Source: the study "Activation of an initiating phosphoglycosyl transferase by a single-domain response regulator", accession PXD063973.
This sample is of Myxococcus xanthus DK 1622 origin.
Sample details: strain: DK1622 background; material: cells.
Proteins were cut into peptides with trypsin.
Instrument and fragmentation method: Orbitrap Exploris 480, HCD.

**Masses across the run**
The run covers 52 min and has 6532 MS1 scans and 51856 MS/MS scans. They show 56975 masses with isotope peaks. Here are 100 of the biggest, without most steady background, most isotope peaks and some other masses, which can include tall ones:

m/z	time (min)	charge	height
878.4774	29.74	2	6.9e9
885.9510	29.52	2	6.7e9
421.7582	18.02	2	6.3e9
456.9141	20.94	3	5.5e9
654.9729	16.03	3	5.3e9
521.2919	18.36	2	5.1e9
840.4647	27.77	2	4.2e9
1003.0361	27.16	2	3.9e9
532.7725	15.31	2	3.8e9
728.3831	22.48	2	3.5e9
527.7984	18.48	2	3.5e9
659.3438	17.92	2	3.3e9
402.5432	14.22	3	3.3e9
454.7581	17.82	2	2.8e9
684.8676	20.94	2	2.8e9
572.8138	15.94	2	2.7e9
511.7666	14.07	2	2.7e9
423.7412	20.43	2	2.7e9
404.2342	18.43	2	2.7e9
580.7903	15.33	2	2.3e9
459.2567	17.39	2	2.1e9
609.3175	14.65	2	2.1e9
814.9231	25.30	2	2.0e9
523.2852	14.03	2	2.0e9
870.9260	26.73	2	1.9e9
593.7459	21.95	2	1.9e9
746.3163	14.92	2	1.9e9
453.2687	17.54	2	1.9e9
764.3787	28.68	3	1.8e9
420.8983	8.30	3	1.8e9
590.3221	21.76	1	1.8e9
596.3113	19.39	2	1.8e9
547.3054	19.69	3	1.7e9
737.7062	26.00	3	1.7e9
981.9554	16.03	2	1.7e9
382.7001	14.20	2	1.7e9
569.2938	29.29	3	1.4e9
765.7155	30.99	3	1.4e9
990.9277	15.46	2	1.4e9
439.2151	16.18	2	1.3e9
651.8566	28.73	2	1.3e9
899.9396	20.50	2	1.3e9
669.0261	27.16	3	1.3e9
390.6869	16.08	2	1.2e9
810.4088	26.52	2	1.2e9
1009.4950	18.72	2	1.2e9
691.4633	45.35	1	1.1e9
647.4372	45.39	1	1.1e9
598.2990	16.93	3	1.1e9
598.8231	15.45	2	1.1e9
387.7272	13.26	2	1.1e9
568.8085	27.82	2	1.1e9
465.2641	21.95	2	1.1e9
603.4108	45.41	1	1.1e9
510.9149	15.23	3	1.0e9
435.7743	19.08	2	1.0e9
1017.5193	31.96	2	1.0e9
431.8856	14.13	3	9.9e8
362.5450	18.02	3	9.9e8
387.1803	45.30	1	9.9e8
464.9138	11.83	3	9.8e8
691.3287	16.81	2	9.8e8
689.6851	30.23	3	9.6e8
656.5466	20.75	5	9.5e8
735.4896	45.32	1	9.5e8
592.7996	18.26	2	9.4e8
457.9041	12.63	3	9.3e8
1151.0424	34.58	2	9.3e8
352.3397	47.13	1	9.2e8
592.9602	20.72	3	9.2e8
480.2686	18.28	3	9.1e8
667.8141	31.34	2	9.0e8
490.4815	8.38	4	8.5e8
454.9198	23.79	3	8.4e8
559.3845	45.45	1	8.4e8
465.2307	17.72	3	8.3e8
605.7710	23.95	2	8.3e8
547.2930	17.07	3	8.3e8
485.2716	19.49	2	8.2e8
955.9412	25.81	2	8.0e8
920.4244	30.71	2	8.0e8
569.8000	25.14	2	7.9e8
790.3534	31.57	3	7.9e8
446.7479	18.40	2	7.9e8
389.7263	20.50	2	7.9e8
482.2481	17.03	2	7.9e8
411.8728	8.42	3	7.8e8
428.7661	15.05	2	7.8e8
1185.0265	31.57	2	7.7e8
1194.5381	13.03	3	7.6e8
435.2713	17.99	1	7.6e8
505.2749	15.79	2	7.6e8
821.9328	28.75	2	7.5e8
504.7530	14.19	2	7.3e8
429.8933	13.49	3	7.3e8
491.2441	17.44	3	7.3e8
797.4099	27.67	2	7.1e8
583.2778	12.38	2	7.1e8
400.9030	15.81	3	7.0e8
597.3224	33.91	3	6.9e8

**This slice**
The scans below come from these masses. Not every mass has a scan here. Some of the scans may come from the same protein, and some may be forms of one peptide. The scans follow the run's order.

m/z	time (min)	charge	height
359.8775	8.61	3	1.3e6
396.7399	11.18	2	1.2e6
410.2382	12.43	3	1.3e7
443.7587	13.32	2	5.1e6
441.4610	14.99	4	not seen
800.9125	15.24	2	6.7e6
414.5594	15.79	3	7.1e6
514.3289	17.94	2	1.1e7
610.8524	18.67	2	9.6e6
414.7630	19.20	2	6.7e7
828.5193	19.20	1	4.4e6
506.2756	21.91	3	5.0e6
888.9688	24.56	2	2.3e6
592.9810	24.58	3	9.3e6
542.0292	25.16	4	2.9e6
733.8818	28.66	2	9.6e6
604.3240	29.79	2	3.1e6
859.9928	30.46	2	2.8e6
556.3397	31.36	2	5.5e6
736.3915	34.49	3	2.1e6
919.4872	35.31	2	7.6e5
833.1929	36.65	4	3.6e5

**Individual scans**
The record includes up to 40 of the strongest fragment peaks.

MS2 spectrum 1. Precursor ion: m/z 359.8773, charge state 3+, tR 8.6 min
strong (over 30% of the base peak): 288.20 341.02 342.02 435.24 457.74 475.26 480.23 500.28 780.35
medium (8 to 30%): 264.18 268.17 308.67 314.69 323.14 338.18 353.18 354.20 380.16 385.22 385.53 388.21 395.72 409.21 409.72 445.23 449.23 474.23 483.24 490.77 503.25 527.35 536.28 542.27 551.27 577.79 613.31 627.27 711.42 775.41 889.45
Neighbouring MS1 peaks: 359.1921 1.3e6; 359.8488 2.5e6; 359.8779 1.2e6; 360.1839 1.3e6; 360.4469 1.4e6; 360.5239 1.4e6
Possible peptides:
1) ERGHAPGILK 90%
Source protein: Tryptophan--tRNA ligase (trpS, Q1D5P9)
Labelled peaks: 264.18 y5++; 353.18 b7++; 354.20 parent-NH3+++; 409.72 b8++; 480.23 b4; 527.35 y5; 551.27 b5

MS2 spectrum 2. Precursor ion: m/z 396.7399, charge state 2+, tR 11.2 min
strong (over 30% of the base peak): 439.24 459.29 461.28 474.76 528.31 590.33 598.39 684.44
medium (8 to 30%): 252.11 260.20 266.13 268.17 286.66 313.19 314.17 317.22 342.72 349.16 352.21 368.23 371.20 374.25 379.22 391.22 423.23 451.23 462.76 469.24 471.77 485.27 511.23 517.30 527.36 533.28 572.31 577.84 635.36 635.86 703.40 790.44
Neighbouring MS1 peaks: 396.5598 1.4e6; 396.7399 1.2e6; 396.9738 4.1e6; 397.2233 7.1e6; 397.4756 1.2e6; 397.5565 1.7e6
Possible peptides:
1) GHAPGILK 90%
Source protein: Tryptophan--tRNA ligase (trpS, Q1D5P9)
Labelled peaks: 260.20 y2; 266.13 b3; 368.23 y7++; 527.36 y5; 533.28 b6; 598.39 y6
Likely interfering peptide: QIASSIESAKR [z=3] - 313.19 b3; 374.25 y3; 461.28 y4; 590.33 y5; 790.44 y7

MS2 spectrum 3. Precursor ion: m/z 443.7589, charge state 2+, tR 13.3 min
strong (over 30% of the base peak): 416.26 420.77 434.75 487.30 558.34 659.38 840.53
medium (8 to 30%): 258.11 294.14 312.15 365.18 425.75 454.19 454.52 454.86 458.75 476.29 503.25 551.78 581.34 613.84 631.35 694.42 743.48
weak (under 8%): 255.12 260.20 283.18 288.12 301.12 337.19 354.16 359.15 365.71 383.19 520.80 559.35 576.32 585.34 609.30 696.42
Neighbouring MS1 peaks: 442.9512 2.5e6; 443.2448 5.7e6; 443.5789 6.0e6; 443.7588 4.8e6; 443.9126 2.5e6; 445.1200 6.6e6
Possible peptides:
1) QVTAAGLAR 95%
Source protein: Glycine oxidase ThiO (thiO, Q1D4L7)
Labelled peaks: 312.15 b3-NH3; 383.19 b4-NH3; 416.26 y4; 434.75 parent-H2O++; 487.30 y5; 558.34 y6; 659.38 y7
Likely interfering peptide: TGEAEPGKANLLK [z=3] - 260.20 y2; 288.12 b3; 359.15 b4; 743.48 y7; 840.53 y8

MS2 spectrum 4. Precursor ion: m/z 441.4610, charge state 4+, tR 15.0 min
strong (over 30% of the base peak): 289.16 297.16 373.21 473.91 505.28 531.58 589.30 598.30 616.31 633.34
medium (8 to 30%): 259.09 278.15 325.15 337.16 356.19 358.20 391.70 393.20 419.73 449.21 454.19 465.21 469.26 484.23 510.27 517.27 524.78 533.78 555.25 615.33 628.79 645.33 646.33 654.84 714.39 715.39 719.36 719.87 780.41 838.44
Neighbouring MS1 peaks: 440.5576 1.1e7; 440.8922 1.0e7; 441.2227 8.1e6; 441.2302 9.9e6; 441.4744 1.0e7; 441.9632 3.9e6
Possible peptides:
1) AVGAAHFPDDHQLDNR 99%
Source protein: Glycine oxidase ThiO (thiO, Q1D4L7)
Labelled peaks: 289.16 y2; 337.16 internal GAAH; 391.70 y6++; 449.21 y7++; 465.21 y11+++; 517.27 y4; 531.58 y14+++; 555.25 y9++; 628.79 y10++; 645.33 y5

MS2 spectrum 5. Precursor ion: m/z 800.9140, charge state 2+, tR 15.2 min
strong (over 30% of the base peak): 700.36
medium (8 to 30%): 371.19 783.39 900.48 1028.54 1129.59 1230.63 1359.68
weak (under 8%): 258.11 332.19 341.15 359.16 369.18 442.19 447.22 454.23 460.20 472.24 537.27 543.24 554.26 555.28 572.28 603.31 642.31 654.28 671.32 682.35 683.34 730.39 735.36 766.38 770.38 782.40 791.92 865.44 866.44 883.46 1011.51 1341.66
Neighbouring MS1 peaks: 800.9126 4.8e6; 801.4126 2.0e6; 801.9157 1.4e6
Possible peptides:
1) IQETTQTVPGVDGQK 99%
Source protein: Tryptophan--tRNA ligase (trpS, Q1D5P9)
Labelled peaks: 258.11 internal QE; 332.19 y3; 341.15 internal QET-H2O; 359.16 internal QET; 371.19 b3; 447.22 y4; 454.23 b4-H2O; 460.20 internal QETT; 472.24 b4; 554.26 internal PGVDGQ; 555.28 b5-H2O; 603.31 y6; 682.35 y7-H2O; 683.34 b6-H2O; 700.36 y7; 735.36 y14-H2O++; 782.40 y8-NH3; 791.92 parent-H2O++; 883.46 b8-H2O; 900.48 y9; 1011.51 y10-NH3; 1028.54 y10; 1129.59 y11; 1230.63 y12; 1341.66 y13-H2O; 1359.68 y13

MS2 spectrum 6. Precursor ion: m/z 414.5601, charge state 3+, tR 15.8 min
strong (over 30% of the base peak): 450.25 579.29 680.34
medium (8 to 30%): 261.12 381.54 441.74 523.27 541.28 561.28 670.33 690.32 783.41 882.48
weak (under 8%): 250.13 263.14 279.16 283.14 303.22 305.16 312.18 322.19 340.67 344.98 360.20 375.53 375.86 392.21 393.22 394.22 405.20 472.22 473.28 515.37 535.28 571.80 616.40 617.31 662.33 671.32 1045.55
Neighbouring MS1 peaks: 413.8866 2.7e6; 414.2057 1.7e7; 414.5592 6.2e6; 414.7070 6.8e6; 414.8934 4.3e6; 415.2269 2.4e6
Possible peptides:
1) VPYVIEQTHR 99%
Source protein: ATP-dependent Clp protease proteolytic subunit 1 (clpP1, Q1DAT0) (or a close relative)
Labelled peaks: 312.18 y2; 360.20 b3; 381.54 y9+++; 392.21 y6++; 441.74 y7++; 473.28 internal PYVI; 523.27 y8++; 541.28 y4; 571.80 y9++; 670.33 y5; 783.41 y6; 882.48 y7; 1045.55 y8

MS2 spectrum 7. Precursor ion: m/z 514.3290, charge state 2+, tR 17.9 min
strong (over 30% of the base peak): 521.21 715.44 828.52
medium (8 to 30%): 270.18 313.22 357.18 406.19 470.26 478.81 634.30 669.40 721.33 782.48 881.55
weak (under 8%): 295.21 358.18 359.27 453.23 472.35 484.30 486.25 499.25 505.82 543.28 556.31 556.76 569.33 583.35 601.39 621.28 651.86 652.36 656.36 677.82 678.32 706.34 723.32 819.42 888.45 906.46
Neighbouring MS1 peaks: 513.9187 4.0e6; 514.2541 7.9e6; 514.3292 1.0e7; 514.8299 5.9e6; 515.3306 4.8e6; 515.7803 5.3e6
Possible peptides:
1) AKLNELIVK 99%
Source protein: ATP-dependent Clp protease proteolytic subunit 1 (clpP1, Q1DAT0) (or a close relative)
Labelled peaks: 295.21 b3-H2O; 313.22 b3; 357.18 internal LNE; 359.27 y3; 472.35 y4; 478.81 y8++; 505.82 parent-NH3++; 556.31 b5; 601.39 y5; 652.36 b6-NH3; 669.40 b6; 715.44 y6; 782.48 b7; 828.52 y7; 881.55 b8
Likely interfering peptide: IKEDIGYSIDC[+57.0215]AR [z=3] - 406.19 y3; 486.25 b4; 521.21 y4; 634.30 y5; 656.36 b6; 721.33 y6; 906.46 b8

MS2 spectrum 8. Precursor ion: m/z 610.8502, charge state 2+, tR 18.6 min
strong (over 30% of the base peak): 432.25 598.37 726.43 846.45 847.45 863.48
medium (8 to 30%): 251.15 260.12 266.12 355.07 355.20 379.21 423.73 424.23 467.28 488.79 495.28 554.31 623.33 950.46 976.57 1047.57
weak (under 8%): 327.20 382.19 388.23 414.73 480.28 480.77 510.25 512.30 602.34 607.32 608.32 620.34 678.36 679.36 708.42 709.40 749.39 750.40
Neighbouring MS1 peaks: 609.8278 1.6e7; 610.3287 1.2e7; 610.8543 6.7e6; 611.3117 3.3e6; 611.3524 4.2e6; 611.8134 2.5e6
Possible peptides:
1) IMIHQPLGGVR 99%
Source protein: ATP-dependent Clp protease proteolytic subunit 1 (clpP1, Q1DAT0) (or a close relative)
Labelled peaks: 251.15 internal IH; 266.12 internal HQ; 327.20 internal LGGV; 379.21 internal IHQ; 382.19 internal MIH; 388.23 y4; 432.25 y8++; 467.28 a4; 480.28 y9-NH3++; 488.79 y9++; 495.28 b4; 510.25 internal MIHQ; 554.31 y10++; 598.37 y6; 602.34 parent-NH3++; 623.33 b5; 709.40 y7-NH3; 726.43 y7; 863.48 y8; 976.57 y9
Likely interfering peptide: TASLPAAATYPR [z=2] - 260.12 b3; 607.32 y5; 678.36 y6; 749.39 y7; 846.45 y8

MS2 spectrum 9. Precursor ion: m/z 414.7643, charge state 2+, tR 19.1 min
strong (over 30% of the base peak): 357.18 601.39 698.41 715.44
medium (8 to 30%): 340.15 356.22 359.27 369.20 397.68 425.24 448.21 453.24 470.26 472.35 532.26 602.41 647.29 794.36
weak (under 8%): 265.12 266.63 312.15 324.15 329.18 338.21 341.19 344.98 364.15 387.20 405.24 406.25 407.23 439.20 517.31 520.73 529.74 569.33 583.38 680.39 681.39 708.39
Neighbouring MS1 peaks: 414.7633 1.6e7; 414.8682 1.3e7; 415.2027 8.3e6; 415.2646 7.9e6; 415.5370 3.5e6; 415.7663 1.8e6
Against scan 7, the neutral mass is about 199.13 Da lighter. Recurring here: that scan's y3, y4, y5 and y6. Shifted by that mass: scan 7's b5 to 357.18 (b3 here), b6 to 470.26 (b4 here).
Possible peptides:
1) LNELIVK 95%
Source protein: ATP-dependent Clp protease proteolytic subunit 1 (clpP1, Q1DAT0) (or a close relative)
Labelled peaks: 329.18 a3; 338.21 internal ELI-H2O; 340.15 b3-NH3; 356.22 internal ELI; 357.18 b3; 359.27 y3; 406.25 parent-NH3++; 453.24 b4-NH3; 470.26 b4; 472.35 y4; 583.38 y5-H2O; 601.39 y5; 698.41 y6-NH3; 715.44 y6
Likely interfering peptide: LAYTFDYHGR [z=3] - 369.20 y3; 532.26 y4; 647.29 y5; 794.36 y6

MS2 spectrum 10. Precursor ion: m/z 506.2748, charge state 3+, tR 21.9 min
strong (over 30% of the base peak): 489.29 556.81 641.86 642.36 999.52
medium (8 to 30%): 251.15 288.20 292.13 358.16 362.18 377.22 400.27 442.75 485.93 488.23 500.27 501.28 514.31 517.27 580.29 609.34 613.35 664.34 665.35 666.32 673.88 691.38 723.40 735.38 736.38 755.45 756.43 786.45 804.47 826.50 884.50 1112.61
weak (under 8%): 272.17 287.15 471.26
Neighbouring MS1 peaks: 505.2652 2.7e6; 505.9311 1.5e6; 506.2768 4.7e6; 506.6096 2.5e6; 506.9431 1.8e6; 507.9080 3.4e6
Possible peptides:
1) AYGIIDEIQNPRK 99%
Source protein: ATP-dependent Clp protease proteolytic subunit 1 (clpP1, Q1DAT0) (or a close relative)
Labelled peaks: 292.13 b3; 358.16 internal IDE; 400.27 y3; 442.75 y7++; 500.27 y8++; 514.31 y4; 556.81 y9++; 613.35 y10++; 641.86 y11++; 642.36 y5; 723.40 y12++; 755.45 y6; 884.50 y7; 999.52 y8; 1112.61 y9
Likely interfering peptide: SLHAQEIAFNDIR [z=3] - 288.20 y2; 517.27 y4; 664.34 y5; 666.32 b6; 735.38 y6

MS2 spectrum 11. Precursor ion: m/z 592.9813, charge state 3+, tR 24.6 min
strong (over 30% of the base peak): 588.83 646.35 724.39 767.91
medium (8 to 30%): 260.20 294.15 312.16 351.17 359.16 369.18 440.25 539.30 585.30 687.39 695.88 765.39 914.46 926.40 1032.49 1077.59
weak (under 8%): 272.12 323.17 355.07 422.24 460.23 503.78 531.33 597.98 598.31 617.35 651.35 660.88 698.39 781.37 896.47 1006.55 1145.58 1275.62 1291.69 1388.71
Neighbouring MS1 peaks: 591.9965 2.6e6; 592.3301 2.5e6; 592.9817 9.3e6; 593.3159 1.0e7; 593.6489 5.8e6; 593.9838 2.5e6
Possible peptides:
1) ELSGVDVAYRPC[+57.0215]GILK 99%
Source protein: Glycine oxidase ThiO (thiO, Q1D4L7)
Labelled peaks: 260.20 y2; 272.12 internal GVD; 312.16 b3-H2O; 359.16 internal SGVD; 369.18 b4-H2O; 422.24 y7++; 503.78 y8++; 539.30 y9++; 585.30 b11-H2O++; 588.83 y10++; 646.35 y11++; 687.39 y6; 695.88 y12++; 724.39 y13++; 767.91 y14++; 1006.55 y8; 1077.59 y9; 1291.69 y11

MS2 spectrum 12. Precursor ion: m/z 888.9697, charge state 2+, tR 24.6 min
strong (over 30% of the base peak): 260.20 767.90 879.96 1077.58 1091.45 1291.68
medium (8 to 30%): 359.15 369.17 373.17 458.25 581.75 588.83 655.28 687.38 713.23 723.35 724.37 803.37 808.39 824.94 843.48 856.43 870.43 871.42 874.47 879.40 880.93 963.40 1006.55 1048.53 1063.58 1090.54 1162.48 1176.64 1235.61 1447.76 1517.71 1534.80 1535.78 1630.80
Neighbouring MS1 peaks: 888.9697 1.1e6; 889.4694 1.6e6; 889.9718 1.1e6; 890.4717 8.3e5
Same neutral mass as scan 11, in a different charge state and at about the same time. Recurring here: scan 11's y2, y6, y8, y9, y10++, y11 and y14++.
Possible peptides:
1) ELSGVDVAYRPC[+57.0215]GILK 99%
Source protein: Glycine oxidase ThiO (thiO, Q1D4L7)
Labelled peaks: 260.20 y2; 359.15 internal SGVD; 369.17 b4-H2O; 588.83 y10++; 687.38 y6; 767.90 y14++; 843.48 y7; 879.96 parent-H2O++; 1006.55 y8; 1077.58 y9; 1090.54 b10; 1176.64 y10; 1291.68 y11; 1447.76 y13; 1517.71 b14; 1534.80 y14; 1630.80 b15

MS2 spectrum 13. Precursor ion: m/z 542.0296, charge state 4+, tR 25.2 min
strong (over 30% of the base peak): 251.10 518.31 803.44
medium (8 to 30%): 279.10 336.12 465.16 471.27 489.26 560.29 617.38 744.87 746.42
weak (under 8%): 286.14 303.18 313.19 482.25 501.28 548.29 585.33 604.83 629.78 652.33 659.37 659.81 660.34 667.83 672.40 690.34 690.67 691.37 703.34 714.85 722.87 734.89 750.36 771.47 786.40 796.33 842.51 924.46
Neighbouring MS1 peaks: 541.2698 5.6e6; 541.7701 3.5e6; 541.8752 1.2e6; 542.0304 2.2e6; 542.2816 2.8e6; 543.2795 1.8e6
Possible peptides:
1) VAFNEASLHHLDATVAWQR 90%
Source protein: Glycine oxidase ThiO (thiO, Q1D4L7)
Labelled peaks: 303.18 y2; 489.26 y3; 560.29 y4; 659.37 y5; 667.83 b12++; 703.34 b13++; 744.87 b14-H2O++; 924.46 y16++
Likely interfering peptide: DYGEVPFVR [z=2] - 279.10 b2; 336.12 b3; 465.16 b4; 518.31 y4; 617.38 y5; 746.42 y6; 803.44 y7

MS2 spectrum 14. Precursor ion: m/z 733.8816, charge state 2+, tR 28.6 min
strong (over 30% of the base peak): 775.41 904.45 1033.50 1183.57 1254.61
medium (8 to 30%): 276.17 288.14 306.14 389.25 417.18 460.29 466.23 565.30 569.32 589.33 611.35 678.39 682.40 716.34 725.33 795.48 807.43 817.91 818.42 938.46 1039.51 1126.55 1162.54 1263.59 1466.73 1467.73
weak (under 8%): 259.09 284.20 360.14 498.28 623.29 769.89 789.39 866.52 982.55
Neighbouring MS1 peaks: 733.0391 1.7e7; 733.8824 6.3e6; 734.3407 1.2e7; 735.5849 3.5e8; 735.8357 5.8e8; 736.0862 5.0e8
Possible peptides:
1) VIAGSTMELVGFDK 99%
Source protein: Glycine oxidase ThiO (thiO, Q1D4L7)
Labelled peaks: 284.20 b3; 466.23 y4; 565.30 y5; 678.39 y6; 789.39 b8; 807.43 y7; 938.46 y8; 1039.51 y9; 1126.55 y10; 1183.57 y11; 1254.61 y12
Likely interfering peptide: GFTEEEWEALTR [z=2] - 276.17 y2; 306.14 b3; 389.25 y3; 460.29 y4; 589.33 y5; 775.41 y6; 904.45 y7; 1033.50 y8; 1162.54 y9; 1263.59 y10

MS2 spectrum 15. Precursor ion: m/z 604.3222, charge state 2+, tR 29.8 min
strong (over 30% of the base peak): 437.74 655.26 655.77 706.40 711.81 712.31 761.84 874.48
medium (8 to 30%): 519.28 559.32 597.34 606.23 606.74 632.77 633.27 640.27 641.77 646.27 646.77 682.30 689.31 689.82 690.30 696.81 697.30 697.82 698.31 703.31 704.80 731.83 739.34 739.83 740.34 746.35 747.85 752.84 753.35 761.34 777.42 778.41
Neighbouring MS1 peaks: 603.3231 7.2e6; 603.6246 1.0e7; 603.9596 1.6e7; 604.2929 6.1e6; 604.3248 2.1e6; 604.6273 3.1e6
Possible peptides:
1) GLYPAFAAELR 90%
Source protein: Glycine oxidase ThiO (thiO, Q1D4L7)
Labelled peaks: 437.74 y8++; 519.28 y9++; 559.32 y5; 706.40 y6; 777.42 y7; 874.48 y8

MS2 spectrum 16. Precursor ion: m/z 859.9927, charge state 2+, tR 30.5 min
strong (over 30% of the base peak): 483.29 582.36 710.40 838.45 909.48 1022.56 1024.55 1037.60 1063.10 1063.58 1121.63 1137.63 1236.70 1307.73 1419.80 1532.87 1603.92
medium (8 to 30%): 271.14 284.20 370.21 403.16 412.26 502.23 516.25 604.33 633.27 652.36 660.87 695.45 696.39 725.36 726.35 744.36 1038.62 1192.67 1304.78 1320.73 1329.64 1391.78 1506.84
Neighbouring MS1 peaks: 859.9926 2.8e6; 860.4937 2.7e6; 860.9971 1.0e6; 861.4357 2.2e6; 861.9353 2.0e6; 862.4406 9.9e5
Possible peptides:
1) LVAQAVLGERPAVDLAP 99%
Source protein: Glycine oxidase ThiO (thiO, Q1D4L7)
Labelled peaks: 271.14 internal AQA; 284.20 b3; 370.21 internal VAQA; 412.26 b4; 483.29 b5; 582.36 b6; 695.45 b7; 710.40 b14++; 1024.55 y10; 1037.60 b10; 1137.63 y11; 1236.70 y12; 1304.78 b13; 1307.73 y13; 1419.80 b14; 1506.84 y15; 1532.87 b15; 1603.92 b16

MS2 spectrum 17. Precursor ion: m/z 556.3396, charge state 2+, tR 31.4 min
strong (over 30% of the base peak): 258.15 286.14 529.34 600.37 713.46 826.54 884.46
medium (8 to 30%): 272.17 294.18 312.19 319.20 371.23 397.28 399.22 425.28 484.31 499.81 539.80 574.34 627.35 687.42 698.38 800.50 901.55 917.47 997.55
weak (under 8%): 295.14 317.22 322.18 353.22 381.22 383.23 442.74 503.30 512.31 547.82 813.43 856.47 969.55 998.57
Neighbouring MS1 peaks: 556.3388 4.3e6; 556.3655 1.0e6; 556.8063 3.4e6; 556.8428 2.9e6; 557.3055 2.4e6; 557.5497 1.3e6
Possible peptides:
1) N[+0.9840]GILLAPITAK 95%
Source protein: Glycine oxidase ThiO (thiO, Q1D4L7)
Labelled peaks: 258.15 a3; 286.14 b3; 294.18 internal PIT-H2O; 312.19 internal PIT; 319.20 y3; 381.22 b4-H2O; 383.23 internal APIT; 397.28 internal GILL; 399.22 b4; 484.31 a5; 512.31 b5; 529.34 y5; 547.82 parent-NH3++; 600.37 y6; 713.46 y7; 826.54 y8

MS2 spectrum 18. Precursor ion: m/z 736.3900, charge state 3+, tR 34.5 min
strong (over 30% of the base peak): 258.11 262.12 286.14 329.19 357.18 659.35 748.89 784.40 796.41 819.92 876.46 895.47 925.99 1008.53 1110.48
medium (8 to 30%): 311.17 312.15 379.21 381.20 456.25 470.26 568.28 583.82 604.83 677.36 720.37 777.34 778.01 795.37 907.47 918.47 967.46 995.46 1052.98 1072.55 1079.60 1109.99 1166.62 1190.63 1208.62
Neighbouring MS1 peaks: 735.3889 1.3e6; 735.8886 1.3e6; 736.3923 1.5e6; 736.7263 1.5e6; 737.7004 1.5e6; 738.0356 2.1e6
Possible peptides:
1) ADAVVLAAGSWSALVHGAGVEAR 99%
Source protein: Glycine oxidase ThiO (thiO, Q1D4L7)
Labelled peaks: 258.11 b3; 286.14 internal DAV; 357.18 b4; 456.25 b5; 583.82 y12++; 659.35 y7; 720.37 y14++; 748.89 y15++; 784.40 y16++; 796.41 y8; 819.92 y17++; 876.46 y18++; 895.47 y9; 925.99 y19++; 1079.60 y11; 1166.62 y12

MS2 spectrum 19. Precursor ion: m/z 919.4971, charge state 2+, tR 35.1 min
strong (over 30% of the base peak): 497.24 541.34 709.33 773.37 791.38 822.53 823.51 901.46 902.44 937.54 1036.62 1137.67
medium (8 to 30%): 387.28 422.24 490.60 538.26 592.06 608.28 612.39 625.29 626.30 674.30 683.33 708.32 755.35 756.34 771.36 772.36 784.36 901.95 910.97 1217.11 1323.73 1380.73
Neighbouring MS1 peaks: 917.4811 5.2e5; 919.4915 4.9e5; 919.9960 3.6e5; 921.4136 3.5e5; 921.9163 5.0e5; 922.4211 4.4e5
Possible peptides:
1) TLGADGWTVDPLAPVVAR 90%
Source protein: Uncharacterized protein (MXAN_5061, Q1D2A8)
Labelled peaks: 497.24 b6-H2O; 541.34 y5; 612.39 y6; 784.36 b8-H2O; 822.53 y8; 901.46 b9; 910.97 parent-NH3++; 937.54 y9; 1036.62 y10; 1137.67 y11; 1323.73 y12

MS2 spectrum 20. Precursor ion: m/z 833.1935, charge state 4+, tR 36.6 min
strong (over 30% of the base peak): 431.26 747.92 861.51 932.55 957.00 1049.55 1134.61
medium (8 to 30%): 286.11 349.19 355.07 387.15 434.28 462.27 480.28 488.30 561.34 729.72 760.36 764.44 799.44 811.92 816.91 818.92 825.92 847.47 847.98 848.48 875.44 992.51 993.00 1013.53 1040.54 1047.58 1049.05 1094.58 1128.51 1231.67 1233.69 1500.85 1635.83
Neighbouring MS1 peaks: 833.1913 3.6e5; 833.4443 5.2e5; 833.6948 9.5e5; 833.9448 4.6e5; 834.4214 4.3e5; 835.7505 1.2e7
Possible peptides:
1) TDSTPVDAPKPLPTQSPPPGLVSDAPLYDLLK 90%
Source protein: Tryptophan--tRNA ligase (trpS, Q1D5P9)
Labelled peaks: 286.11 b3-H2O; 349.19 internal PPPG; 387.15 b4-H2O; 431.26 y7++; 462.27 internal PPPGL; 488.30 y4; 561.34 internal PPPGLV; 799.44 y15++; 847.98 y16++; 848.48 y24+++; 861.51 y7; 932.55 y8; 992.51 b20++; 993.00 b20++ isotope; 1040.54 b21-NH3++; 1047.58 y9; 1049.05 b21++; 1134.61 y10; 1233.69 y11; 1500.85 y14; 1635.83 b16

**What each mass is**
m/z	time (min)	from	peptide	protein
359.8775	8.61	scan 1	ERGHAPGILK	trpS
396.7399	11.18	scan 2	GHAPGILK	trpS
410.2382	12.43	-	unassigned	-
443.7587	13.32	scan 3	QVTAAGLAR	thiO
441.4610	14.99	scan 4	AVGAAHFPDDHQLDNR	thiO
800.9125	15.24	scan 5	IQETTQTVPGVDGQK	trpS
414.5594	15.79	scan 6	VPYVIEQTHR	clpP1 (or a close relative)
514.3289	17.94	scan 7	AKLNELIVK	clpP1 (or a close relative)
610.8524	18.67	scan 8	IMIHQPLGGVR	clpP1 (or a close relative)
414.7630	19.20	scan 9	LNELIVK	clpP1 (or a close relative)
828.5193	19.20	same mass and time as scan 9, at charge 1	LNELIVK	clpP1 (or a close relative)
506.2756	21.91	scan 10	AYGIIDEIQNPRK	clpP1 (or a close relative)
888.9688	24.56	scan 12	ELSGVDVAYRPC[+57.0215]GILK	thiO
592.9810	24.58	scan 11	ELSGVDVAYRPC[+57.0215]GILK	thiO
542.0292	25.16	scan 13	VAFNEASLHHLDATVAWQR	thiO
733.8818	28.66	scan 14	VIAGSTMELVGFDK	thiO
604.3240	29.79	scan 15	GLYPAFAAELR	thiO
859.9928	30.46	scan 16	LVAQAVLGERPAVDLAP	thiO
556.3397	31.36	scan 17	N[+0.9840]GILLAPITAK	thiO
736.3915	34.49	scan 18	ADAVVLAAGSWSALVHGAGVEAR	thiO
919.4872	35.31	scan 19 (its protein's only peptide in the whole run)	TLGADGWTVDPLAPVVAR	Uncharacterized protein (Q1D2A8) (rests on one peptide)
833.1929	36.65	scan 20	TDSTPVDAPKPLPTQSPPPGLVSDAPLYDLLK	trpS

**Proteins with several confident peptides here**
- Scans 1, 2, 5 and 20: 4 peptides of Tryptophan--tRNA ligase (trpS, Q1D5P9). These scans cover residues 177-186, 192-206 and 233-264 of its 347 residues.
- Scans 3, 4, 11, 12, 13, 14, 15, 16, 17 and 18: 9 peptides of Glycine oxidase ThiO (thiO, Q1D4L7). These scans cover residues 70-115, 140-155, 199-221, 259-281 and 333-360 of its 372 residues.
- Scans 6, 7, 8, 9 and 10: 5 peptides of ATP-dependent Clp protease proteolytic subunit 1 (clpP1, Q1DAT0). These scans cover residues 6-15, 122-132, 150-158 and 184-196 of its 206 residues. Each could also come from a close relative.